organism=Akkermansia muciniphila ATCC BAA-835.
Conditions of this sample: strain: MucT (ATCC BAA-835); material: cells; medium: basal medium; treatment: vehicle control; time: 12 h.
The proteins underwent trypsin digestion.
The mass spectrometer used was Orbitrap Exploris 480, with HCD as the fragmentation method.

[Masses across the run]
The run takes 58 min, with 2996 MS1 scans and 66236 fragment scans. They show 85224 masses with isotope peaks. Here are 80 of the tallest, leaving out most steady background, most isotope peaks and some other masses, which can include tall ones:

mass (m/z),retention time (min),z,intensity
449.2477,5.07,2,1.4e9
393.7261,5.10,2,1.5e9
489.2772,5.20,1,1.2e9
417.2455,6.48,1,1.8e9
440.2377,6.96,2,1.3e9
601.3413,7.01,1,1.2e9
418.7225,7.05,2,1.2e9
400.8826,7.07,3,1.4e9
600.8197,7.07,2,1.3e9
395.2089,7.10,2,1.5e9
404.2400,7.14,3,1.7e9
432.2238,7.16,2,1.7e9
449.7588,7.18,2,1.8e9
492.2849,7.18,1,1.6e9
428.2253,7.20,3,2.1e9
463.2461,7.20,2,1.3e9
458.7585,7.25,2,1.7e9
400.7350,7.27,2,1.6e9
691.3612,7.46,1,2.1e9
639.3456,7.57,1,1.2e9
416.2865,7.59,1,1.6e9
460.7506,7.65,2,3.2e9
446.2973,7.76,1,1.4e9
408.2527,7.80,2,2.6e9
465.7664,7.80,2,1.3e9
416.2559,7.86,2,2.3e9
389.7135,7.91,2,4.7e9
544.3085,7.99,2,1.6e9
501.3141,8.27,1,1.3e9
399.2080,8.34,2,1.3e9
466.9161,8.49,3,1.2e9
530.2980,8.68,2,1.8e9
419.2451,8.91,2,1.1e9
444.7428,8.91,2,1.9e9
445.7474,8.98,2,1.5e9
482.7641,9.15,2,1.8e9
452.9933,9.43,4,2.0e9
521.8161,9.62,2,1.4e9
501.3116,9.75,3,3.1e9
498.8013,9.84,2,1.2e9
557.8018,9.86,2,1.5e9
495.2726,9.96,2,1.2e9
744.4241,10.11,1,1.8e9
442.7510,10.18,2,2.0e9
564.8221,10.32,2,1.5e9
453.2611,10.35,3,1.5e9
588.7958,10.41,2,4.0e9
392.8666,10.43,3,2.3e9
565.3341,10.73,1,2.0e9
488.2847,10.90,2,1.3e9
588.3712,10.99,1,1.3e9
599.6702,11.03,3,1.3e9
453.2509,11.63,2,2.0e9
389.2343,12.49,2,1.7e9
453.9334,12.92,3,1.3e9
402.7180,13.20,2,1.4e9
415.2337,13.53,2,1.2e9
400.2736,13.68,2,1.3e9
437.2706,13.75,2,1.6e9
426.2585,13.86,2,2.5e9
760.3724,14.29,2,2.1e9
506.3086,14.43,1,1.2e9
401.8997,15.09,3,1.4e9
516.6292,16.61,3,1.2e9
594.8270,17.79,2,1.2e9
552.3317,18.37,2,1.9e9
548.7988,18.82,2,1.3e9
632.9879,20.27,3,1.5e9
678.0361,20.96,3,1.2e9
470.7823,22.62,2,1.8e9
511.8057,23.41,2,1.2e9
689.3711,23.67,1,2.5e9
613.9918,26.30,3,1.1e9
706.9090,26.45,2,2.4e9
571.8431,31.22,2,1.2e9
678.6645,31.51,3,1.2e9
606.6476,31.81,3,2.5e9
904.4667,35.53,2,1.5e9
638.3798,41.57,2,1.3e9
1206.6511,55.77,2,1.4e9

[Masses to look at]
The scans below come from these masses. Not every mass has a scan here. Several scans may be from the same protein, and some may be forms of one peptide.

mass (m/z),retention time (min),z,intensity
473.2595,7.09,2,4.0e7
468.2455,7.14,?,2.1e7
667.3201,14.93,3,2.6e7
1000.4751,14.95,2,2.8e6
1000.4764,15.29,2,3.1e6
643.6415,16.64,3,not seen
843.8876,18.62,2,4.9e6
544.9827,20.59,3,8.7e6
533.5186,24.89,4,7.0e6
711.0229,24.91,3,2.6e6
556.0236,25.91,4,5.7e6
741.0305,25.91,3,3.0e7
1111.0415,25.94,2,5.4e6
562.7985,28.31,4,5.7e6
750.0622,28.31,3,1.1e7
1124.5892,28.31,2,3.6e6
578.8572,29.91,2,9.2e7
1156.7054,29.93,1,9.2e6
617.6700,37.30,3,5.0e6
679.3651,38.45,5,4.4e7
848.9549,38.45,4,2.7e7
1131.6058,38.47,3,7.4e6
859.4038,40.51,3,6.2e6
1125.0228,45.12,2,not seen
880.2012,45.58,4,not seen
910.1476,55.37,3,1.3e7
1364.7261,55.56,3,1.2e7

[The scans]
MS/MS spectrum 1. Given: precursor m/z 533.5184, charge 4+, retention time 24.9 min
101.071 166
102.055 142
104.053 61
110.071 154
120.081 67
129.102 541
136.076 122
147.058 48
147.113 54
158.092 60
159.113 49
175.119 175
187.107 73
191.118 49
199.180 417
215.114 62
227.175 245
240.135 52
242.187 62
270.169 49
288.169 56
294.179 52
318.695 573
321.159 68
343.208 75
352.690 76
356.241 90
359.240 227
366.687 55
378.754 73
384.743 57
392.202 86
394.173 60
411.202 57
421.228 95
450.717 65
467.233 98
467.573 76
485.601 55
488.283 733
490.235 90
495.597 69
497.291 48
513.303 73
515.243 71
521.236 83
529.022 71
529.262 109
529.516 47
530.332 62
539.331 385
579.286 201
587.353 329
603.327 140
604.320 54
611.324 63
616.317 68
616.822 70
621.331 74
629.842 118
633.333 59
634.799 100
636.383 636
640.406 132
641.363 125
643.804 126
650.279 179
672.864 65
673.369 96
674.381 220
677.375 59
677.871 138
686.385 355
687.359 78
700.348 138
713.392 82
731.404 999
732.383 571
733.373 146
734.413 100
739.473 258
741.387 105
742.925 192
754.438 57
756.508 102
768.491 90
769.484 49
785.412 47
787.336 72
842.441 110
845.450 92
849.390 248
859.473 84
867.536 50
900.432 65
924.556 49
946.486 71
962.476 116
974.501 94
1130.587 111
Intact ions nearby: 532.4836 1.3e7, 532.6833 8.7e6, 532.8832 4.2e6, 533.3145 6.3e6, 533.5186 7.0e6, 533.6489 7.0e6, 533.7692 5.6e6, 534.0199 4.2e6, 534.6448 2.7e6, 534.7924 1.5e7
Peak annotations: y1 +K = 147.11 | y2 +C(pam) = 321.16 | y3 +A = 392.20 | y4 +E = 521.24 | y5 +E = 650.28 | y6 +H = 787.34 | y6²⁺ = 394.17 | y7 +L = 900.43 | y7²⁺ = 450.72 | y8²⁺ +E = 515.24 | y9²⁺ +K = 579.29 | y10²⁺ +E = 643.80 | y11²⁺ +L = 700.35 | y11³⁺ = 467.23 | b4 = 490.24 | b5 +L = 603.33 | b6²⁺ +E = 366.69 | b7 +L = 845.45 | b8 +E = 974.50 | b10²⁺ +KE = 616.32 | b11²⁺ +L = 672.86 | b12²⁺ +H = 741.39 | y1-H2O = 129.10 | y10-H2O²⁺ = 634.80 | b12-H2O²⁺ = 732.38 | a2 = 191.12 | precursor-H2O⁴⁺ = 529.02 | precursor-NH3⁴⁺ = 529.26 | imm E = 102.06 | imm H = 110.07 | imm F = 120.08 | precursor-NH3⁴⁺ iso1 = 529.52 | b10²⁺ iso1 = 616.82 | b11²⁺ iso1 = 673.37
Suggested sequence: AFRDLELEKELHEEAC(pam)K
Match probability: 0.90
Other candidates: nothing close
Protein: Fumarate hydratase class I (Amuc_2144, B2UPS4)

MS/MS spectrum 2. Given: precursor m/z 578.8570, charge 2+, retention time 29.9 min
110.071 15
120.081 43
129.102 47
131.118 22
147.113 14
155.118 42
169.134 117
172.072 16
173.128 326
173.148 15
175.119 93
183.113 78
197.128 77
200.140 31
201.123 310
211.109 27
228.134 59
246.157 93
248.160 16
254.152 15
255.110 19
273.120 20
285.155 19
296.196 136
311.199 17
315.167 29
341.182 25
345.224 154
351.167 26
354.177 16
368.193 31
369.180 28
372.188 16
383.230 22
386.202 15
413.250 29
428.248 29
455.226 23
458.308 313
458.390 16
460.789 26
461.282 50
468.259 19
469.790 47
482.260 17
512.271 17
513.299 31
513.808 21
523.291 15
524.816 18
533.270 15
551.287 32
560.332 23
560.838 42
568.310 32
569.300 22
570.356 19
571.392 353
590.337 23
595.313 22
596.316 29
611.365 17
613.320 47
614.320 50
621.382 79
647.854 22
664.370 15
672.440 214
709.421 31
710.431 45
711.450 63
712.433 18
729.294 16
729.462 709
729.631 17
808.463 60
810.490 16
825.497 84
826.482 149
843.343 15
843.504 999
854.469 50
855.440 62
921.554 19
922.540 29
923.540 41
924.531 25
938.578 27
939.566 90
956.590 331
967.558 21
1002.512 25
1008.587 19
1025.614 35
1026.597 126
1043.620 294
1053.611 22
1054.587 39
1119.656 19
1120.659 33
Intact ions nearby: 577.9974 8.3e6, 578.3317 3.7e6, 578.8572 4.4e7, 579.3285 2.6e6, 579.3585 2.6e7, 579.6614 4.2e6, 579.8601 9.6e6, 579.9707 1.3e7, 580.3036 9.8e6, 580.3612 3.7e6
Peak annotations: y1 +R = 175.12 | y2 +A = 246.16 | y3 +V = 345.22 | y4 +I = 458.31 | y5 +I = 571.39 | y6 +T = 672.44 | y7 +G = 729.46 | y8 +N = 843.50 | y9 +L = 956.59 | y10 +S = 1043.62 | b2 +LS = 201.12 | b4 +LN = 428.25 | y7-H2O = 711.45 | y7-NH3 = 712.43 | y8-H2O = 825.50 | y8-NH3 = 826.48 | y8-H2O²⁺ = 413.25 | y9-H2O = 938.58 | y9-NH3 = 939.57 | y9-H2O²⁺ = 469.79 | y10-H2O = 1025.61 | y10-NH3 = 1026.60 | b2-H2O = 183.11 | b3-H2O = 296.20 | b6-H2O = 568.31 | a2 = 173.13 | int NG = 172.07 | int LN-CO = 200.14 | int LN = 228.13 | int NGT-H2O = 255.11 | int NGT = 273.12 | int LNG = 285.16 | int SLN = 315.17 | int SLNG = 372.19 | int LNGT = 386.20
Suggested sequence: LSLNGTIIVAR
Match probability: 0.99
Other candidates: nothing close
Protein: Fumarate hydratase class I (Amuc_2144, B2UPS4)

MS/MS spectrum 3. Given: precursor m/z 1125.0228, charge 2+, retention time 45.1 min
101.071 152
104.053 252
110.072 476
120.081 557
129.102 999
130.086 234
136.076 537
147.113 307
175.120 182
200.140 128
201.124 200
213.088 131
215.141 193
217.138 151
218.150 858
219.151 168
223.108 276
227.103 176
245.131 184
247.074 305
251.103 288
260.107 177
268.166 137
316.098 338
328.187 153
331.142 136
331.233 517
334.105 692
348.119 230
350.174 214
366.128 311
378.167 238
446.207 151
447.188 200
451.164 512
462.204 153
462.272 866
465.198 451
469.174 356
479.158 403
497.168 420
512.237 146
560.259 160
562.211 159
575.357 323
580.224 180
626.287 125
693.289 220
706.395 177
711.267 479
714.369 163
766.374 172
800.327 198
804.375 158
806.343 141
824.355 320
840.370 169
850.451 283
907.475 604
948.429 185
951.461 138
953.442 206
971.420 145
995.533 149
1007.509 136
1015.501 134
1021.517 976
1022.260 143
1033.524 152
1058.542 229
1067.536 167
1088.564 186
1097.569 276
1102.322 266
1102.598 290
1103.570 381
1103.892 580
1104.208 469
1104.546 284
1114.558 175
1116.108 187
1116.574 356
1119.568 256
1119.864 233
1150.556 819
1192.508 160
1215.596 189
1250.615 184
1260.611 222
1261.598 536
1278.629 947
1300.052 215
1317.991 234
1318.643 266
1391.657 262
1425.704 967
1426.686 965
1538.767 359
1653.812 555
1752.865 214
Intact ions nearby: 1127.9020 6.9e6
Peak annotations: y1 +K = 147.11 | y2 +A = 218.15 | y3 +I = 331.23 | y4 +M = 462.27 | y5 +I = 575.36 | y6 +M = 706.40 | y8 +GS = 850.45 | y9 +G = 907.48 | y10 +N = 1021.52 | y11 +E = 1150.56 | y12 +Q = 1278.63 | y13 +F = 1425.70 | y14 +L = 1538.77 | y15 +D = 1653.81 | y16 +V = 1752.87 | b2 +MD = 247.07 | b3 +S = 334.11 | b4 +Y = 497.17 | b6 +VD = 711.27 | b7 +L = 824.36 | b8 +F = 971.42 | y1-H2O = 129.10 | y1-NH3 = 130.09 | y2-H2O = 200.14 | y2-NH3 = 201.12 | y12-H2O = 1260.61 | y12-NH3 = 1261.60 | b3-H2O = 316.10 | b4-H2O = 479.16 | b7-H2O = 806.34 | a4 = 469.17 | int MI-CO = 217.14 | int SY-CO = 223.11 | int MI = 245.13 | int SY = 251.10 | int VDL = 328.19 | int DSY-H2O = 348.12 | int DSY = 366.13 | int YVD = 378.17 | int DSYV = 465.20 | imm Q = 101.07 | imm M = 104.05 | imm F = 120.08 | imm Y = 136.08
Suggested sequence: MDSYVDLFQENGGSMIMIAK
Match probability: 0.99
Other candidates: nothing close
Protein: Fumarate hydratase class I (Amuc_2144, B2UPS4)

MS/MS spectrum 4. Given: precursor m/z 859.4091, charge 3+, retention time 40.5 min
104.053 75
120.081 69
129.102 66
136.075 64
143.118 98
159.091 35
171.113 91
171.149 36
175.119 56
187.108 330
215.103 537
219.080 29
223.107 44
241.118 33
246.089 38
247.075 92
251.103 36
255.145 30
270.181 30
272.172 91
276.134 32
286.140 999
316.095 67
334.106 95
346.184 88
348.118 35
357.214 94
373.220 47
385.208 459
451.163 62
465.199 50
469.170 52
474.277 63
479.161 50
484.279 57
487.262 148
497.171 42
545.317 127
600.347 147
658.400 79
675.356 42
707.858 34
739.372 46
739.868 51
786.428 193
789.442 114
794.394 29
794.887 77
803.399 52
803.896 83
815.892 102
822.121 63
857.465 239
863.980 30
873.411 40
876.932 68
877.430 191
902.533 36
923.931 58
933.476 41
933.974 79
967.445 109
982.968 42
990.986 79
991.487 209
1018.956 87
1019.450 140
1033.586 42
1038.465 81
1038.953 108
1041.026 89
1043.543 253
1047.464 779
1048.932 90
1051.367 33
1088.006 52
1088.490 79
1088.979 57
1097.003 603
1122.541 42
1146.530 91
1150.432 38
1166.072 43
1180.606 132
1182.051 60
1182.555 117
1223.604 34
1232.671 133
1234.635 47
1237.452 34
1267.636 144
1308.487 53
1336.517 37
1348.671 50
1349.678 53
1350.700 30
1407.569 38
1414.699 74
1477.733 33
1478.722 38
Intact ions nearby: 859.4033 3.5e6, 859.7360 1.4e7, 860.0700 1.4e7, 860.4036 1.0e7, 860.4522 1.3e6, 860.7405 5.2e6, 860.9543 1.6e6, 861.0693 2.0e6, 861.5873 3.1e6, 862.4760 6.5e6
Against scan 3, this peptide measures about 327.17 Da heavier. The peaks in common include scan 3's b2, b3 and b4. Shifted by that mass: that scan's y1 to 474.28 (y4 here), y2 to 545.32 (y5 here), y3 to 658.40 (y6 here), y4 to 789.44 (y7 here), y5 to 902.53 (y8 here).
Peak annotations: y1 +R = 175.12 | y3 +GN = 346.18 | y4 +K = 474.28 | y5 +A = 545.32 | y6 +I = 658.40 | y7 +M = 789.44 | y8 +I = 902.53 | y12 = 1234.64 | y13 +N = 1348.67 | y14 +E = 1477.73 | y14²⁺ = 739.37 | y15²⁺ +Q = 803.40 | y16²⁺ +F = 876.93 | y17²⁺ +L = 933.48 | y18²⁺ +D = 990.99 | b2 +MD = 247.08 | b3 +S = 334.11 | b4 +Y = 497.17 | y15-H2O²⁺ = 794.39 | y15-NH3²⁺ = 794.89 | b3-H2O = 316.10 | b4-H2O = 479.16 | a2 = 219.08 | imm M = 104.05 | imm F = 120.08 | imm Y = 136.08 | y14²⁺ iso1 = 739.87 | y15²⁺ iso1 = 803.90 | y17²⁺ iso1 = 933.97 | y13 iso1 = 1349.68
Suggested sequence: MDSYVDLFQENGGSMIMIAKGNR
Match probability: 0.90
Other candidates: nothing close
Protein: Fumarate hydratase class I (Amuc_2144, B2UPS4)
Probably co-isolated: DVAVVGCSTDSEFSHWAWINTPR (3+, m/z 859.74): b2 = 215.10 | y2 = 272.17 | b3 = 286.14 | y3 = 373.22 | b4 = 385.21 | b5 = 484.28 | y4 = 487.26 | y5 = 600.35 | y6 = 786.43 | y7 = 857.47 | y8 = 1043.54 | y9 = 1180.61 | y10 = 1267.64 | y11 = 1414.70

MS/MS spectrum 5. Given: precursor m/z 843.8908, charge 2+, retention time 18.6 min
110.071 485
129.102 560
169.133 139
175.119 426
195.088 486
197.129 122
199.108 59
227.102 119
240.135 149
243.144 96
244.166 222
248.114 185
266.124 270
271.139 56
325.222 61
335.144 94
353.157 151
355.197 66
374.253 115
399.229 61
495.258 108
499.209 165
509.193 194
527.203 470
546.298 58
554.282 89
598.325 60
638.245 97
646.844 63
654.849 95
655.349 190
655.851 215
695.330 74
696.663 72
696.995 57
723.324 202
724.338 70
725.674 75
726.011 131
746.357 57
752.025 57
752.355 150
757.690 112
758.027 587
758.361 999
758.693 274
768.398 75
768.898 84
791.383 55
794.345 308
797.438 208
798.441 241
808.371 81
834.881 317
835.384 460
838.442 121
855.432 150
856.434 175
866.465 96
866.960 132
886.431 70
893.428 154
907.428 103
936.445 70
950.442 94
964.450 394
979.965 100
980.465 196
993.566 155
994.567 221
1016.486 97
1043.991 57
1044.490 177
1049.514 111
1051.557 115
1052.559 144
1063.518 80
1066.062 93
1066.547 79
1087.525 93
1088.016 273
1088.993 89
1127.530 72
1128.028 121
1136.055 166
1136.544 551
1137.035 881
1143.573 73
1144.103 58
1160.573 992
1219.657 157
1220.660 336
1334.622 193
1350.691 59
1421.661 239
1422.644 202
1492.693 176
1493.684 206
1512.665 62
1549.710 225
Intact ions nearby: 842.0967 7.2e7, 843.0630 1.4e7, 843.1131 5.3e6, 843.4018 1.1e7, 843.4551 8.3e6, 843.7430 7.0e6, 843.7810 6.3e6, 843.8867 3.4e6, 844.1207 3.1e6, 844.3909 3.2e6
Peak annotations: y1 +R = 175.12 | y8 = 794.35 | y9 +L = 907.43 | y10 +G = 964.45 | y11 +V = 1063.52 | y12 +P = 1160.57 | y13 +C(pam) = 1334.62 | y14 +S = 1421.66 | y15 +A = 1492.69 | y16 +G = 1549.71 | b2 +HG = 195.09 | b3 +A = 266.12 | b4 +S = 353.16 | b5 +C(pam) = 527.20 | b7 +PV = 723.32 | b9 +GL = 893.43 | b10 +G = 950.44 | b11 +V = 1049.51 | b12 +S = 1136.54 | b16 = 1512.67 | b3-H2O = 248.11 | b4-H2O = 335.14 | b5-H2O = 509.19 | a5 = 499.21 | a7 = 695.33 | precursor-H2O²⁺ = 834.88 | imm H = 110.07 | precursor-H2O²⁺ iso1 = 835.38 | y15 iso1 = 1493.68
Suggested sequence: HGASC(pam)PVGLGVSCSADR
Match probability: 0.90
Other candidates: nothing close
Protein: Fumarate hydratase class I (Amuc_2144, B2UPS4)

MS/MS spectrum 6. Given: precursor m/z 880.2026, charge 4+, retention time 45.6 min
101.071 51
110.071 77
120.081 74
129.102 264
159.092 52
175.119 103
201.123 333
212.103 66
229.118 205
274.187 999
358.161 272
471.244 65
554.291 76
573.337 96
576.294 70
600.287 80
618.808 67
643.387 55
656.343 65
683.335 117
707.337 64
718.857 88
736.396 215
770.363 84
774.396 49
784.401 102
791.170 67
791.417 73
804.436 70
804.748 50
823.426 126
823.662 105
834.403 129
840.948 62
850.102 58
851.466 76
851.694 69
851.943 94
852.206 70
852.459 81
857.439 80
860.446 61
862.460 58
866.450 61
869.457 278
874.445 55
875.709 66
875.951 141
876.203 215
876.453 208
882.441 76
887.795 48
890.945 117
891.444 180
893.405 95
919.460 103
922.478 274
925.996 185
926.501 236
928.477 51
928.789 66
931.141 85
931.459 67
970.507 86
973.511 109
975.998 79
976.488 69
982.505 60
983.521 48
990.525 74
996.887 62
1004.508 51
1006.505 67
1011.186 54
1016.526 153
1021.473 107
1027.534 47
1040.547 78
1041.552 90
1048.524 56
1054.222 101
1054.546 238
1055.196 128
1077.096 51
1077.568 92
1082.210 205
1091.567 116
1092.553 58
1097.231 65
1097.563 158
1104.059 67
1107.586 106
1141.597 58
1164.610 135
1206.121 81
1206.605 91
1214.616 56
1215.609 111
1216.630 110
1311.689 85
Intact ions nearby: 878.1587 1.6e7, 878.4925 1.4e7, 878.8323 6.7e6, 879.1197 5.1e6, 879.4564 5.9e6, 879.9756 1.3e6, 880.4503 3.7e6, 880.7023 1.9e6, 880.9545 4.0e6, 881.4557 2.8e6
Peak annotations: y1 +R = 175.12 | y2 +V = 274.19 | y5 +ALD = 573.34 | y6 +Y = 736.40 | y7 +W = 922.48 | y10 +GGK = 1164.61 | y11 +F = 1311.69 | y11²⁺ = 656.34 | y14²⁺ +GAQ = 784.40 | y15²⁺ +L = 840.95 | y16²⁺ +G = 869.46 | y17²⁺ +L = 926.00 | y19²⁺ +CK = 1041.55 | y21²⁺ +EA = 1141.60 | y23³⁺ +HE = 850.10 | y24³⁺ +L = 887.80 | y26³⁺ +KE = 973.51 | y27³⁺ +E = 1016.53 | y28³⁺ +L = 1054.22 | y29³⁺ +E = 1097.23 | b2 +DL = 229.12 | b3 +E = 358.16 | b4 +L = 471.24 | b5 +E = 600.29 | b7 +KE = 857.44 | b8 +L = 970.51 | b9 +H = 1107.59 | b9²⁺ = 554.29 | b10²⁺ +E = 618.81 | b11²⁺ +E = 683.34 | b12²⁺ +A = 718.86 | b13²⁺ +C = 770.36 | b14²⁺ +K = 834.40 | b15²⁺ +L = 890.95 | b16²⁺ +G = 919.46 | b17²⁺ +L = 976.00 | b18²⁺ +G = 1004.51 | b20²⁺ +AQ = 1104.06 | b22²⁺ +FG = 1206.12 | b26³⁺ = 982.51 | b29³⁺ +ALD = 1082.21 | y16-H2O²⁺ = 860.45 | b15-NH3²⁺ = 882.44 | a2 = 201.12 | precursor-H2O⁴⁺ = 875.71 | precursor-NH3⁴⁺ = 875.95 | imm Q = 101.07 | imm H = 110.07 | imm F = 120.08 | imm W = 159.09 | precursor-NH3⁴⁺ iso1 = 876.20 | precursor-NH3⁴⁺ iso2 = 876.45 | b15²⁺ iso1 = 891.44 | y17²⁺ iso1 = 926.50 | y29³⁺ iso1 = 1097.56
Suggested sequence: DLELEKELHEEACKLGLGAQFGGKWYALDVR
Match probability: 0.99
Other candidates: nothing close
Protein: Fumarate hydratase class I (Amuc_2144, B2UPS4)

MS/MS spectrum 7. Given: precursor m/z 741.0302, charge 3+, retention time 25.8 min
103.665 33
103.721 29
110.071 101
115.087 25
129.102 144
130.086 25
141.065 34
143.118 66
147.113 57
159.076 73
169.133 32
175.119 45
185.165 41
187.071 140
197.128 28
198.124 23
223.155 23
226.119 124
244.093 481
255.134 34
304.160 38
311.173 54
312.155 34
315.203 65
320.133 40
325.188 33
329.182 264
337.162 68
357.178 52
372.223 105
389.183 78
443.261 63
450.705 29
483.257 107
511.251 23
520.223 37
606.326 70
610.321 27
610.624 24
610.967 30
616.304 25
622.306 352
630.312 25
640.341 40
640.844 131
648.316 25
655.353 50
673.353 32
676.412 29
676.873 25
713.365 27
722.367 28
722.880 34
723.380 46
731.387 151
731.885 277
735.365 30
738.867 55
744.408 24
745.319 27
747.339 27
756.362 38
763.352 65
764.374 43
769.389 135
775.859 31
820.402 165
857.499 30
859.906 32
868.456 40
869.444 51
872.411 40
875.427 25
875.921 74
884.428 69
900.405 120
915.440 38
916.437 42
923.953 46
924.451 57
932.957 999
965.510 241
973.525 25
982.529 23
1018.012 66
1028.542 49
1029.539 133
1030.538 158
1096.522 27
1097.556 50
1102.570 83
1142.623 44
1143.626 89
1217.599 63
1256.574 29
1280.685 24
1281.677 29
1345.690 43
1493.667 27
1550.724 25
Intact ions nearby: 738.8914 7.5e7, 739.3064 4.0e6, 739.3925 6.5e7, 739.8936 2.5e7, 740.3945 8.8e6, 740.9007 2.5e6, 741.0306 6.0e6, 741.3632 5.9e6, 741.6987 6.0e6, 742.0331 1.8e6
Peak annotations: y1 +K = 147.11 | y3 +PA = 315.20 | y4 +G = 372.22 | y5 +A = 443.26 | y6 +Y = 606.33 | y7 +Y = 769.39 | y8 +V = 868.46 | y9 +P = 965.51 | y9²⁺ = 483.26 | y10 +H = 1102.57 | y11 +D = 1217.60 | y12 +K = 1345.69 | y12²⁺ = 673.35 | y13²⁺ +M = 738.87 | y14²⁺ +Y = 820.40 | y15²⁺ +Q = 884.43 | y16²⁺ +P = 932.96 | y18²⁺ +GL = 1018.01 | b2 +GE = 187.07 | b3 +G = 244.09 | b4 +L = 357.18 | b11 = 1256.57 | y1-H2O = 129.10 | y1-NH3 = 130.09 | y15-H2O²⁺ = 875.43 | y15-NH3²⁺ = 875.92 | y16-H2O²⁺ = 923.95 | y16-NH3²⁺ = 924.45 | a2 = 159.08 | a4 = 329.18 | int PV-CO = 169.13 | int PV = 197.13 | int PQ-CO = 198.12 | int PQ = 226.12 | int PQY = 389.18 | int PQYM = 520.22 | int PQYMK = 648.32 | imm H = 110.07
Suggested sequence: GEGLPQYMKDHPVYYAGPAK
Match probability: 0.99
Other candidates: nothing close
Protein: Fumarate hydratase class I (Amuc_2144, B2UPS4)
Probably co-isolated: KAALDLLSLHDER (2+, m/z 740.91): y1 = 175.12 | y2 = 304.16 | y6 = 756.36 | y7 = 869.44 | y8 = 982.53 | y9 = 1097.56 | y11 = 1281.68

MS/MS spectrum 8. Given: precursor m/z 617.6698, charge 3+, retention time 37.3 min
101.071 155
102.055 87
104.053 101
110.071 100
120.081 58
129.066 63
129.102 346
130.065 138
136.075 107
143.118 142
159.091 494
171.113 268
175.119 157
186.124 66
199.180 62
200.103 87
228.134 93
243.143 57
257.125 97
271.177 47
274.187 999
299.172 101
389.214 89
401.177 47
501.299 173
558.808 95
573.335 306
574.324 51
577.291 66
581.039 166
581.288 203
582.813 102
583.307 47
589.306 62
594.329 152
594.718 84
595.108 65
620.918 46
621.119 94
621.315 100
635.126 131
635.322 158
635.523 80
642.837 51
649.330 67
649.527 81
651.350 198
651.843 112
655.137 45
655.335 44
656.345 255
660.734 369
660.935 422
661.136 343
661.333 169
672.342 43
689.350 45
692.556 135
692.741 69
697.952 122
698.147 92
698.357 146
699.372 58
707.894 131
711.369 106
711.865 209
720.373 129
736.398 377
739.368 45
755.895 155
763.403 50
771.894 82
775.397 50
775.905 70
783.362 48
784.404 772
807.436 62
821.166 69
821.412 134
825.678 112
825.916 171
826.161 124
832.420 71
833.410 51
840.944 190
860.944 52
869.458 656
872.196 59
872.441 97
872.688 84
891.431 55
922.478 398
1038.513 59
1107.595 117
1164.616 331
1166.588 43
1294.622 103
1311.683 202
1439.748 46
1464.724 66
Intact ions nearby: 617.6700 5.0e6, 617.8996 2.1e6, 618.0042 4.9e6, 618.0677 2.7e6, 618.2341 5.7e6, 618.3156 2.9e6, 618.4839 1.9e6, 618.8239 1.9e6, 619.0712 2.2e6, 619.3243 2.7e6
Compared with scan 6, the neutral mass is about 1666.79 Da lighter. Shared peaks include that scan's y6, y7, y10, y11, y11²⁺, y14²⁺, y15²⁺ and y16²⁺.
Peak annotations: y1 +R = 175.12 | y2 +V = 274.19 | y3 +D = 389.21 | y5 +AL = 573.34 | y6 +Y = 736.40 | y7 +W = 922.48 | y9 +GK = 1107.60 | y10 +G = 1164.62 | y10²⁺ = 582.81 | y11 +F = 1311.68 | y11²⁺ = 656.35 | y12 +Q = 1439.75 | y12²⁺ = 720.37 | y13²⁺ +A = 755.90 | y14²⁺ +G = 784.40 | y15²⁺ +L = 840.94 | y16²⁺ +G = 869.46 | b2 +LG = 171.11 | y12-H2O²⁺ = 711.37 | y12-NH3²⁺ = 711.87 | y14-H2O²⁺ = 775.40 | y16-NH3²⁺ = 860.94 | a2 = 143.12 | int GA = 129.07 | int GK = 186.12 | int AQ = 200.10 | int GLG = 228.13 | int GGK = 243.14 | int GAQ = 257.13 | int GLGA = 299.17 | imm Q = 101.07 | imm F = 120.08 | imm Y = 136.08 | imm W = 159.09 | y14-H2O²⁺ iso1 = 775.91
Suggested sequence: LGLGAQFGGKWYALDVR
Match probability: 0.99
Other candidates: nothing close
Protein: Fumarate hydratase class I (Amuc_2144, B2UPS4)

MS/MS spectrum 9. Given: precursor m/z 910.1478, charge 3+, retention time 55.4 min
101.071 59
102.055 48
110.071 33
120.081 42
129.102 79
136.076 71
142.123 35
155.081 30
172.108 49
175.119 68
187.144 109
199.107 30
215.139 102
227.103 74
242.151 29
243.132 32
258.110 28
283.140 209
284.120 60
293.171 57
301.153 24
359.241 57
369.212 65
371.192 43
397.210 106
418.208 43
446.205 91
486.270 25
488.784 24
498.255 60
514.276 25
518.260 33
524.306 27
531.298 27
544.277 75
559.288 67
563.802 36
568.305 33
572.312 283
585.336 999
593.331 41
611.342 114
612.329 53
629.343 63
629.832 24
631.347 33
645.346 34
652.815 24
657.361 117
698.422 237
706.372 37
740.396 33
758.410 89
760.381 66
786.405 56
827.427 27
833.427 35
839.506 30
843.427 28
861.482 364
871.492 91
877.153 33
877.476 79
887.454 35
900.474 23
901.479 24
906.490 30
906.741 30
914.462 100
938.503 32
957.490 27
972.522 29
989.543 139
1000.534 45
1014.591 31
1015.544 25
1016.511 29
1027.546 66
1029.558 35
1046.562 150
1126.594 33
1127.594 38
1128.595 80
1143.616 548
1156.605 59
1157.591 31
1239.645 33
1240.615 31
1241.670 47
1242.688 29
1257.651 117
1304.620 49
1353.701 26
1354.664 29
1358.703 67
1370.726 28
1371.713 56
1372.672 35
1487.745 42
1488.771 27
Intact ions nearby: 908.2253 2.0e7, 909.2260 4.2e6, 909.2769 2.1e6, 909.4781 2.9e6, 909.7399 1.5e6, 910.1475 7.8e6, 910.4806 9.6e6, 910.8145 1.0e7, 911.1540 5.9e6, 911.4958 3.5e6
Peak annotations: y1 +R = 175.12 | y3 +AL = 359.24 | y5 +PE = 585.34 | y5²⁺ = 293.17 | y6 +I = 698.42 | y7 +Y = 861.48 | y8 +Q = 989.54 | y9 +G = 1046.56 | y10 +P = 1143.62 | y10²⁺ = 572.31 | y11 +N = 1257.65 | y12 +T = 1358.70 | y13 +E = 1487.75 | b2 +IT = 215.14 | b5 +PEG = 498.26 | b6 +I = 611.34 | b7 +F = 758.41 | b8 +I = 871.49 | b9 +E = 1000.53 | b10 +Q = 1128.60 | b11 +L = 1241.67 | b12 +E = 1370.73 | y5-NH3 = 568.31 | y8-NH3 = 972.52 | y8-H2O²⁺ = 486.27 | y10-NH3 = 1126.59 | y10-NH3²⁺ = 563.80 | y11-H2O = 1239.65 | b6-H2O = 593.33 | b7-H2O = 740.40 | b12-NH3 = 1353.70 | a2 = 187.14 | int PG = 155.08 | int TP = 199.11 | int PE = 227.10 | int QL = 242.15 | int IE = 243.13 | int EQ = 258.11 | int PGQ = 283.14 | int IEQ = 371.19 | int PEGI = 397.21 | int PGQY = 446.21 | int FIEQ = 518.26 | int PEGIF = 544.28 | int PGQYI = 559.29 | int PEGIFI = 657.36 | imm Q = 101.07 | imm E = 102.06 | imm F = 120.08 | imm Y = 136.08 | y10-NH3 iso1 = 1127.59
Suggested sequence: ITPEGIFIEQLETNPGQYIPEALR
Match probability: 0.99
Other candidates: nothing close
Protein: Fumarate hydratase class I (Amuc_2144, B2UPS4)

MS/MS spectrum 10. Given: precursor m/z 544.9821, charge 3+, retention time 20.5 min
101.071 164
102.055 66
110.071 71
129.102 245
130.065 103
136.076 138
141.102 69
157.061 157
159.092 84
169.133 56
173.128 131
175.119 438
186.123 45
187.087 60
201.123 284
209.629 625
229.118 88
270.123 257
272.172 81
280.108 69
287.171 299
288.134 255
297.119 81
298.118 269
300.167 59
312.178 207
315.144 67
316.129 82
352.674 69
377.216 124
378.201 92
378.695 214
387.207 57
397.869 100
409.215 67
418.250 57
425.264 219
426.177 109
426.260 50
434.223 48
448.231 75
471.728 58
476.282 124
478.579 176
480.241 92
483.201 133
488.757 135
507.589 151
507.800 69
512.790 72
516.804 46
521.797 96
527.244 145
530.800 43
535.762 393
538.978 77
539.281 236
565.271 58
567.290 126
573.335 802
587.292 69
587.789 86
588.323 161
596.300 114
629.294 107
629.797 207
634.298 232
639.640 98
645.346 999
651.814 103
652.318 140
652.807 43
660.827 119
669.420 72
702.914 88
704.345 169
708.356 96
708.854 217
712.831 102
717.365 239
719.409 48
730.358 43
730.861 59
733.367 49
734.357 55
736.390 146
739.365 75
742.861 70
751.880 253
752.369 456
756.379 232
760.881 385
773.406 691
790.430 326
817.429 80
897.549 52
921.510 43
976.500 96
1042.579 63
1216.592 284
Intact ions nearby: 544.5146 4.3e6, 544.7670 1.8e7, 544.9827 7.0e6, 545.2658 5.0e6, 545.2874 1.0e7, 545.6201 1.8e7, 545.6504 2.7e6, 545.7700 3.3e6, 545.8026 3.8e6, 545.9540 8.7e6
Peak annotations: y1 +R = 175.12 | y3 +TT = 377.22 | y4 +V = 476.28 | y5 +P = 573.34 | y5²⁺ = 287.17 | y6 +Y = 736.39 | y8 +GK = 921.51 | y12²⁺ = 702.91 | b2 +EV = 229.12 | b8 = 897.55 | b9²⁺ +Y = 530.80 | b9-H2O = 1042.58 | b9-H2O²⁺ = 521.80 | a1 = 102.06 | a2 = 201.12 | precursor-H2O³⁺ = 538.98 | imm Y = 136.08
Suggested sequence: EVLKELGKYPVTTR
Match probability: 0.99
Other candidates: nothing close
Protein: Fumarate hydratase class I (Amuc_2144, B2UPS4)
Probably co-isolated: EWQGYLHR (2+, m/z 544.77): y2 = 312.18 | b2 = 316.13 | y3 = 425.26 | y4 = 588.32 | y5 = 645.35 | y6 = 773.41

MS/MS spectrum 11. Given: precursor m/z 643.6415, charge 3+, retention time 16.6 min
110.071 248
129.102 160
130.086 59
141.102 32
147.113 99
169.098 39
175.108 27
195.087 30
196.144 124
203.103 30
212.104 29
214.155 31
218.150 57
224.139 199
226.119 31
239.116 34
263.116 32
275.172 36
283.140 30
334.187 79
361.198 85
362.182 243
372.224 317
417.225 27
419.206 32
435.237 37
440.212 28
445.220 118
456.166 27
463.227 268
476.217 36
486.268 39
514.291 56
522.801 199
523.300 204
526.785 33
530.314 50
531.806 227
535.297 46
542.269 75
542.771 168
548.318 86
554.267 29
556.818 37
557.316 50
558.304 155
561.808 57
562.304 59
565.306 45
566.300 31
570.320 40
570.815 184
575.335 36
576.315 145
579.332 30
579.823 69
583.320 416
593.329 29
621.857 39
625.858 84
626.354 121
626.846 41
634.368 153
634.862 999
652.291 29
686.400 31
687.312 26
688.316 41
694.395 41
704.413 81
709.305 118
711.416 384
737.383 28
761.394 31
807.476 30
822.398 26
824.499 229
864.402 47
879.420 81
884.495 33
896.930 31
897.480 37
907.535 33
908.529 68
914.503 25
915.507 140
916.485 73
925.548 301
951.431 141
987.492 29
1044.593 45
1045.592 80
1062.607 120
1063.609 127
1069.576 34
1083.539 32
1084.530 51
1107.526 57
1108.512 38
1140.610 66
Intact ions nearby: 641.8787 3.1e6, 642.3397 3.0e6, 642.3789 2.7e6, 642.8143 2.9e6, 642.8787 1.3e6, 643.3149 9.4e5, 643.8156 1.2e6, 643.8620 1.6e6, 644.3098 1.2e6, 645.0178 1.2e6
Peak annotations: y1 +K = 147.11 | y2 +A = 218.15 | y7 = 761.39 | y8 +C = 864.40 | y9 +S = 951.43 | y9²⁺ = 476.22 | y11 +GV = 1107.53 | y11²⁺ = 554.27 | y15²⁺ = 737.38 | b2 +HG = 195.09 | b5 +ASC = 456.17 | b7 +PV = 652.29 | b8 +G = 709.31 | b9 +L = 822.40 | b10 +G = 879.42 | b10²⁺ = 440.21 | y1-H2O = 129.10 | y1-NH3 = 130.09 | imm H = 110.07
Suggested sequence: HGASCPVGLGVSCSADRNAK
Match probability: 0.90
Other candidates: nothing close
Protein: Fumarate hydratase class I (Amuc_2144, B2UPS4)

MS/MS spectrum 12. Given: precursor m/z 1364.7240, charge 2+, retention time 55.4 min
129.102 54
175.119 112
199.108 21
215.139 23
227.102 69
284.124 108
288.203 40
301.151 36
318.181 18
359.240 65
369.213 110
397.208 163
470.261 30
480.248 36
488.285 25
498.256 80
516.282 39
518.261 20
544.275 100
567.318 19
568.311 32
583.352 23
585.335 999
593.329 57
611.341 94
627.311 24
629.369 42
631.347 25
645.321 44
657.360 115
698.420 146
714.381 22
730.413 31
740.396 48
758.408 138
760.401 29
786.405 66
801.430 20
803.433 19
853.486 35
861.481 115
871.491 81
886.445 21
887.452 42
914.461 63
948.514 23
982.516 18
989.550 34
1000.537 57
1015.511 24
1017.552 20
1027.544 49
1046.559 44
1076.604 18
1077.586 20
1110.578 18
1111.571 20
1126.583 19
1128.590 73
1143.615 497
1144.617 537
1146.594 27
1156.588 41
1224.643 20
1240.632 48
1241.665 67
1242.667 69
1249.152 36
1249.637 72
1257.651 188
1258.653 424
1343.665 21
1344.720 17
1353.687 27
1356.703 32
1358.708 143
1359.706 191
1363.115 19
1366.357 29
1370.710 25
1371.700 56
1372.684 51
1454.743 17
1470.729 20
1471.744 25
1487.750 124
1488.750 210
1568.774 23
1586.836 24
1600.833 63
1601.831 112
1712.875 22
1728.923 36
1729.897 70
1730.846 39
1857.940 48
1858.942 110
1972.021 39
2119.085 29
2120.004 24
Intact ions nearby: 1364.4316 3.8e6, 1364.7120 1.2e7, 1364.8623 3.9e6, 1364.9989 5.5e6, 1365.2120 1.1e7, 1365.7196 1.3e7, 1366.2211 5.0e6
The same neutral mass as scan 9, in a different charge state and at about the same time. The peaks in common include scan 9's y6, y7, y8, y9, y10, y11, y12 and y13.
Peak annotations: y1 +R = 175.12 | y2 +L = 288.20 | y3 +A = 359.24 | y4 +E = 488.29 | y5 +P = 585.34 | y6 +I = 698.42 | y7 +Y = 861.48 | y8 +Q = 989.55 | y9 +G = 1046.56 | y10 +P = 1143.62 | y11 +N = 1257.65 | y12 +T = 1358.71 | y13 +E = 1487.75 | y14 +L = 1600.83 | y16 +EQ = 1857.94 | b2 +IT = 215.14 | b5 +PEG = 498.26 | b6 +I = 611.34 | b7 +F = 758.41 | b8 +I = 871.49 | b9 +E = 1000.54 | b10 +Q = 1128.59 | b11 +L = 1241.67 | b12 +E = 1370.71 | y5-H2O = 567.32 | y5-NH3 = 568.31 | y10-NH3 = 1126.58 | y11-NH3 = 1240.63 | y13-NH3 = 1470.73 | b5-H2O = 480.25 | b6-H2O = 593.33 | b7-H2O = 740.40 | b8-H2O = 853.49 | b9-H2O = 982.52 | b10-H2O = 1110.58 | b10-NH3 = 1111.57 | b11-NH3 = 1224.64 | b12-NH3 = 1353.69 | b13-NH3 = 1454.74 | b14-NH3 = 1568.77 | a5 = 470.26 | a7 = 730.41 | int TP = 199.11 | int PE = 227.10 | int PEG = 284.12 | int GIF = 318.18 | int PEGI = 397.21 | int FIEQ = 518.26 | int PEGIF = 544.28 | int PEGIFI = 657.36 | y10 iso1 = 1144.62 | b11 iso1 = 1242.67 | y12 iso1 = 1359.71 | y13-NH3 iso1 = 1471.74 | y13 iso1 = 1488.75 | y14 iso1 = 1601.83
Suggested sequence: ITPEGIFIEQLETNPGQYIPEALR
Match probability: 0.90
Other candidates: nothing close
Protein: Fumarate hydratase class I (Amuc_2144, B2UPS4)

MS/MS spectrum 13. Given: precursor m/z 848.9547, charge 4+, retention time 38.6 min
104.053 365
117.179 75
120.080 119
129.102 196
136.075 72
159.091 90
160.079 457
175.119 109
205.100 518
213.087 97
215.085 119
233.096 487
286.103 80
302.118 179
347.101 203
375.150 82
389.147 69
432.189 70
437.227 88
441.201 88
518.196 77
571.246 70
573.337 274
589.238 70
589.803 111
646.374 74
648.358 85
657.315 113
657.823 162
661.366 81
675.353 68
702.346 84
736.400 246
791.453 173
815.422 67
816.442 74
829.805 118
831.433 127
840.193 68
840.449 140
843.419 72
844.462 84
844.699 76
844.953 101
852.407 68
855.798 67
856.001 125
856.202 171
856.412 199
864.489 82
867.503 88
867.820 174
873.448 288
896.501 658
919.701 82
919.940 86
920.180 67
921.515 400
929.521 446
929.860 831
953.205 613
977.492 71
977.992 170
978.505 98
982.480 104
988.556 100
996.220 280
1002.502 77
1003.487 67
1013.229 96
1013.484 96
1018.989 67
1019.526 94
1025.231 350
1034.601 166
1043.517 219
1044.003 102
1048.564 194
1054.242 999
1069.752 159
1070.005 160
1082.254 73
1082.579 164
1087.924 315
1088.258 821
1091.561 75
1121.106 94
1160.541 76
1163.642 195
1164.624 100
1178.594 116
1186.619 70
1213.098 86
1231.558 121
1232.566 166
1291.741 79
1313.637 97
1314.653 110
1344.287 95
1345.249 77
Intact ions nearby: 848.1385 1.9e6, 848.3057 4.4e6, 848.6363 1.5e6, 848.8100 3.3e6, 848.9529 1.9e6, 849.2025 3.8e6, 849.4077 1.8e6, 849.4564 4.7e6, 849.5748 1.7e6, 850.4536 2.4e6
Relative to scan 10, this peptide measures about 1759.87 Da heavier. The peaks in common include that scan's y1, y5, y6 and y8.
Peak annotations: y1 +R = 175.12 | y5 = 573.34 | y6 +Y = 736.40 | y7 +K = 864.49 | y8 +G = 921.52 | y9 +L = 1034.60 | y10 +E = 1163.64 | y11 +K = 1291.74 | y11²⁺ = 646.37 | y20³⁺ = 791.45 | y21³⁺ +D = 829.81 | y23³⁺ +SI = 896.50 | y24³⁺ +V = 929.52 | y25³⁺ +A = 953.21 | y26³⁺ +E = 996.22 | y27³⁺ +S = 1025.23 | y28³⁺ +S = 1054.24 | y29³⁺ +T = 1087.92 | b2 +MT = 233.10 | b2-H2O = 215.09 | b3-H2O = 302.12 | b4-H2O = 389.15 | b5-H2O = 518.20 | b12-NH3 = 1231.56 | a2 = 205.10 | precursor-NH3⁴⁺ = 844.70 | int SSEA = 375.15 | imm M = 104.05 | imm Y = 136.08 | precursor-NH3⁴⁺ iso1 = 844.95 | y24³⁺ iso1 = 929.86 | y29³⁺ iso1 = 1088.26 | b12-NH3 iso1 = 1232.57
Suggested sequence: MTSSEAVSIDLNRPMKEVLKELGKYPVTTR
Match probability: 0.99
Other candidates: nothing close
Protein: Fumarate hydratase class I (Amuc_2144, B2UPS4)

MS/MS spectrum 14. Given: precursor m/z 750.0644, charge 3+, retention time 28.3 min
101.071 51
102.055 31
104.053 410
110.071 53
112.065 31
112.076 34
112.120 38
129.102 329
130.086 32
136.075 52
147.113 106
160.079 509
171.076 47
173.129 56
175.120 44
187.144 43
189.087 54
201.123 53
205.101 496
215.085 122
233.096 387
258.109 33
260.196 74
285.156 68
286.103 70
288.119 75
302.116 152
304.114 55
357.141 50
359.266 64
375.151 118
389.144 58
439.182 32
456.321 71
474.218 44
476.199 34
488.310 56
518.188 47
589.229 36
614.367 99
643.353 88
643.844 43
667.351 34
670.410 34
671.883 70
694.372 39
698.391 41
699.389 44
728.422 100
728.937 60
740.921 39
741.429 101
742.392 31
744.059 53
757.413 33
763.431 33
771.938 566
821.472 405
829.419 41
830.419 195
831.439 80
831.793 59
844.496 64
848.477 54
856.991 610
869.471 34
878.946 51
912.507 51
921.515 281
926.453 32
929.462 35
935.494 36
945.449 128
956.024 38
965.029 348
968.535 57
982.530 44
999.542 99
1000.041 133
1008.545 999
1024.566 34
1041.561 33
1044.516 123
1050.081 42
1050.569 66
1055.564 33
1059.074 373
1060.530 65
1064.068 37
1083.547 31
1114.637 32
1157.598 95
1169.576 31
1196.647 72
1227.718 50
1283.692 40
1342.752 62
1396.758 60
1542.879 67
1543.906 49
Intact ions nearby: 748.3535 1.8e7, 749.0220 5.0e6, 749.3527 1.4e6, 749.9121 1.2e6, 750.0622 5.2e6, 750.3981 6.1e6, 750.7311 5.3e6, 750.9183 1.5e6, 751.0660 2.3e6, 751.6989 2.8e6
Peak annotations: y1 +K = 147.11 | y2 +L = 260.20 | y3 +V = 359.27 | y4 +E = 488.31 | y7 +PMK = 844.50 | y9 +NR = 1114.64 | y10 +L = 1227.72 | y10²⁺ = 614.37 | y11 +D = 1342.75 | y11²⁺ = 671.88 | y12²⁺ +I = 728.42 | y13 +S = 1542.88 | y13²⁺ = 771.94 | y14²⁺ +V = 821.47 | y15²⁺ +A = 856.99 | y16²⁺ +E = 921.52 | y17²⁺ +S = 965.03 | y18²⁺ +S = 1008.55 | y19²⁺ +T = 1059.07 | b2 +MT = 233.10 | y1-H2O = 129.10 | y1-NH3 = 130.09 | y13-NH3²⁺ = 763.43 | y15-NH3²⁺ = 848.48 | y16-H2O²⁺ = 912.51 | y17-H2O²⁺ = 956.02 | y18-H2O²⁺ = 999.54 | y18-NH3²⁺ = 1000.04 | b2-H2O = 215.09 | b3-H2O = 302.12 | b5-H2O = 518.19 | b6-H2O = 589.23 | a2 = 205.10 | precursor-H2O³⁺ = 744.06 | int TS-H2O = 171.08 | int SI-CO = 173.13 | int TS = 189.09 | int SI = 201.12 | int SSE-H2O = 286.10 | int SEA = 288.12 | int SSE = 304.11 | int SSEA = 375.15 | int PMKEVL = 698.39 | imm E = 102.06 | imm M = 104.05
Suggested sequence: MTSSEAVSIDLNRPMKEVLK
Match probability: 0.99
Other candidates: nothing close
Protein: Fumarate hydratase class I (Amuc_2144, B2UPS4)

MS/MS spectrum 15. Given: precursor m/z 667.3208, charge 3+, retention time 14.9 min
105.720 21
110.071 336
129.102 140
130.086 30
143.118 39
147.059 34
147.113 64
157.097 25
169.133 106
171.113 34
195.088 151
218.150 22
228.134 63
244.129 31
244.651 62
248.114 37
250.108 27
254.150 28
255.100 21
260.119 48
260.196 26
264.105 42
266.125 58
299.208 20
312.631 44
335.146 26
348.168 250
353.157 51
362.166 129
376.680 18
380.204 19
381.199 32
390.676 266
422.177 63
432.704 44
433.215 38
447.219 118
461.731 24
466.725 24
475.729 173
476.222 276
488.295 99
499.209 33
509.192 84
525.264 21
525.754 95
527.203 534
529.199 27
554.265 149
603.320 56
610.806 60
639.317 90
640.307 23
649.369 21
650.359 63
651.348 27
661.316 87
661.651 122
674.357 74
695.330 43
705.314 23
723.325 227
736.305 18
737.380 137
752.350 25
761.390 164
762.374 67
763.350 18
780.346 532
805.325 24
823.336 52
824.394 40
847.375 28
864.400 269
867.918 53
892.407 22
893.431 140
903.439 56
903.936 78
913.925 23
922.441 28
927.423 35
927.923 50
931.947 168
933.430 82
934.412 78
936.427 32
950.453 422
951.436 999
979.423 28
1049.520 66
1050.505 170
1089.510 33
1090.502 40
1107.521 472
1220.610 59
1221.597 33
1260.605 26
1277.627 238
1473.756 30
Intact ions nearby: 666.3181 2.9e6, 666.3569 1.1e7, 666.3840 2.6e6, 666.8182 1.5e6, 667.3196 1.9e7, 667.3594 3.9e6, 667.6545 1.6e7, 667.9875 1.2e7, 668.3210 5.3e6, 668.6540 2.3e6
Compared with scan 11, this peptide measures about 71.04 Da heavier. The peaks in common include that scan's y2, y7, y8, y9, y9²⁺, y11, y11²⁺ and y15²⁺. Shifted by that mass: that scan's b5 to 527.20, b7 to 723.33, b8 to 780.35, b9 to 893.43, b10 to 950.45.
Peak annotations: y1 +K = 147.11 | y2 +A = 218.15 | y4 +RN = 488.30 | y4²⁺ = 244.65 | y5 +D = 603.32 | y6 +A = 674.36 | y7 +S = 761.39 | y7²⁺ = 381.20 | y8 +C = 864.40 | y8²⁺ = 432.70 | y9 +S = 951.44 | y9²⁺ = 476.22 | y10 +V = 1050.51 | y10²⁺ = 525.75 | y11 +G = 1107.52 | y11²⁺ = 554.27 | y12 +L = 1220.61 | y12²⁺ = 610.81 | y13 +G = 1277.63 | y13²⁺ = 639.32 | y15 +PV = 1473.76 | y15²⁺ = 737.38 | y16²⁺ +C(pam) = 824.39 | y17²⁺ +S = 867.92 | y18²⁺ +A = 903.44 | y19²⁺ +G = 931.95 | b2 +HG = 195.09 | b3 +A = 266.13 | b4 +S = 353.16 | b5 +C(pam) = 527.20 | b5²⁺ = 264.11 | b6²⁺ +P = 312.63 | b7 +V = 723.33 | b7²⁺ = 362.17 | b8 +G = 780.35 | b8²⁺ = 390.68 | b9 +L = 893.43 | b9²⁺ = 447.22 | b10 +G = 950.45 | b10²⁺ = 475.73 | b11 +V = 1049.52 | b11²⁺ = 525.26 | b19²⁺ = 927.42 | y1-H2O = 129.10 | y1-NH3 = 130.09 | y8-NH3 = 847.38 | y9-H2O = 933.43 | y9-NH3 = 934.41 | y11-H2O = 1089.51 | y11-NH3 = 1090.50 | y13-NH3 = 1260.61 | b3-H2O = 248.11 | b4-H2O = 335.15 | b5-H2O = 509.19 | b5-H2O²⁺ = 255.10 | b7-H2O = 705.31 | b10-H2O²⁺ = 466.73 | a5 = 499.21 | a7 = 695.33 | a8 = 752.35 | precursor-H2O³⁺ = 661.32 | precursor-NH3³⁺ = 661.65 | int GL-CO = 143.12 | int VG = 157.10 | int GL = 171.11 | int GLG = 228.13 | int GVS = 244.13 | int PVG = 254.15 | imm H = 110.07 | y18²⁺ iso1 = 903.94 | b19²⁺ iso1 = 927.92
Suggested sequence: HGASC(pam)PVGLGVSCSADRNAK
Match probability: 0.90
Other candidates: nothing close
Protein: Fumarate hydratase class I (Amuc_2144, B2UPS4)

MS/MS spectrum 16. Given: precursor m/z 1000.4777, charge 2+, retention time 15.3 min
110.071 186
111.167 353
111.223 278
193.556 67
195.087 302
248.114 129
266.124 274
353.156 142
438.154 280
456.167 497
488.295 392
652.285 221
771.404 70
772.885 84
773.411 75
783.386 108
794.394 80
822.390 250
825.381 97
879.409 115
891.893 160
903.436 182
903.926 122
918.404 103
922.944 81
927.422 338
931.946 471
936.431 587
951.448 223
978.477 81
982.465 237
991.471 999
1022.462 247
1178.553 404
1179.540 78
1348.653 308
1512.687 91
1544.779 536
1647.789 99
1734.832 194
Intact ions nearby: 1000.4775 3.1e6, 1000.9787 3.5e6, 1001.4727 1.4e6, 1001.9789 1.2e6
Same neutral mass as scan 15, at another charge and at about the same time. A modification may sit on another residue here, which would move the fragments between the two sites. Recurring here: scan 15's b2, b3, b4, b19²⁺, y4, y18²⁺ and y19²⁺.
Peak annotations: y4 = 488.30 | y9 = 1022.46 | y11 +GV = 1178.55 | y13 +GL = 1348.65 | y15 +PV = 1544.78 | y15²⁺ = 772.89 | y16 +C = 1647.79 | y17 +S = 1734.83 | y18²⁺ +A = 903.44 | y19²⁺ +G = 931.95 | b2 +HG = 195.09 | b3 +A = 266.12 | b4 +S = 353.16 | b5 +C = 456.17 | b7 +PV = 652.29 | b9 +GL = 822.39 | b10 +G = 879.41 | b11 +V = 978.48 | b18²⁺ = 891.89 | b19²⁺ +A = 927.42 | y8-NH3 = 918.40 | y19-H2O²⁺ = 922.94 | b3-H2O = 248.11 | b5-H2O = 438.15 | a9 = 794.39 | precursor-H2O²⁺ = 991.47 | imm H = 110.07
Suggested sequence: HGASCPVGLGVSC(pam)SADRNAK
Match probability: 0.70
Other candidates: nothing close
Protein: Fumarate hydratase class I (Amuc_2144, B2UPS4), if the peptide is right

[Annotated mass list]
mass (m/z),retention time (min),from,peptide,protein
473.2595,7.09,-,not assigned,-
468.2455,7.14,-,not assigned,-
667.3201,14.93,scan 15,HGASC(pam)PVGLGVSCSADRNAK,Fumarate hydratase class I (B2UPS4)
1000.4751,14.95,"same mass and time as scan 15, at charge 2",HGASC(pam)PVGLGVSCSADRNAK,Fumarate hydratase class I (B2UPS4)
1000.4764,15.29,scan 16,HGASCPVGLGVSC(pam)SADRNAK (uncertain),"Fumarate hydratase class I (B2UPS4), if the peptide is right"
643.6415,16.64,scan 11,HGASCPVGLGVSCSADRNAK,Fumarate hydratase class I (B2UPS4)
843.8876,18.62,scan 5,HGASC(pam)PVGLGVSCSADR,Fumarate hydratase class I (B2UPS4)
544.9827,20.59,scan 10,EVLKELGKYPVTTR,Fumarate hydratase class I (B2UPS4)
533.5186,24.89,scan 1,AFRDLELEKELHEEAC(pam)K,Fumarate hydratase class I (B2UPS4)
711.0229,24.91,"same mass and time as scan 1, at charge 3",AFRDLELEKELHEEAC(pam)K,Fumarate hydratase class I (B2UPS4)
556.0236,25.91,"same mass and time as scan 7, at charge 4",GEGLPQYMKDHPVYYAGPAK,Fumarate hydratase class I (B2UPS4)
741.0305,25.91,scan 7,GEGLPQYMKDHPVYYAGPAK,Fumarate hydratase class I (B2UPS4)
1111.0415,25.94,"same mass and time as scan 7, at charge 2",GEGLPQYMKDHPVYYAGPAK,Fumarate hydratase class I (B2UPS4)
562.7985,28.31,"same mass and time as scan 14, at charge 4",MTSSEAVSIDLNRPMKEVLK,Fumarate hydratase class I (B2UPS4)
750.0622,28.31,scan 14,MTSSEAVSIDLNRPMKEVLK,Fumarate hydratase class I (B2UPS4)
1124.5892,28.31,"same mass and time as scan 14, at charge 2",MTSSEAVSIDLNRPMKEVLK,Fumarate hydratase class I (B2UPS4)
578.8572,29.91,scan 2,LSLNGTIIVAR,Fumarate hydratase class I (B2UPS4)
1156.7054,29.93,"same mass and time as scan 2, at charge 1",LSLNGTIIVAR,Fumarate hydratase class I (B2UPS4)
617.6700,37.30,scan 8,LGLGAQFGGKWYALDVR,Fumarate hydratase class I (B2UPS4)
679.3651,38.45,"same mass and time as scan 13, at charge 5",MTSSEAVSIDLNRPMKEVLKELGKYPVTTR,Fumarate hydratase class I (B2UPS4)
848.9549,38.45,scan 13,MTSSEAVSIDLNRPMKEVLKELGKYPVTTR,Fumarate hydratase class I (B2UPS4)
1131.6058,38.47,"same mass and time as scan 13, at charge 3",MTSSEAVSIDLNRPMKEVLKELGKYPVTTR,Fumarate hydratase class I (B2UPS4)
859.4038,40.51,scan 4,MDSYVDLFQENGGSMIMIAKGNR,Fumarate hydratase class I (B2UPS4)
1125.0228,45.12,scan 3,MDSYVDLFQENGGSMIMIAK,Fumarate hydratase class I (B2UPS4)
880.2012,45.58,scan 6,DLELEKELHEEACKLGLGAQFGGKWYALDVR,Fumarate hydratase class I (B2UPS4)
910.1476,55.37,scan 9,ITPEGIFIEQLETNPGQYIPEALR,Fumarate hydratase class I (B2UPS4)
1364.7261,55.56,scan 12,ITPEGIFIEQLETNPGQYIPEALR,Fumarate hydratase class I (B2UPS4)

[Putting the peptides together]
- Scans 1, 2, 3, 4, 5, 6, 7, 8, 9, 10, 11, 12, 13, 14 and 15: 13 peptides of Fumarate hydratase class I (Amuc_2144, B2UPS4). These scans cover residues 266-299, 306-325, 328-392, 406-425 and 443-465 of its 548 residues. Scan 16 may belong here too.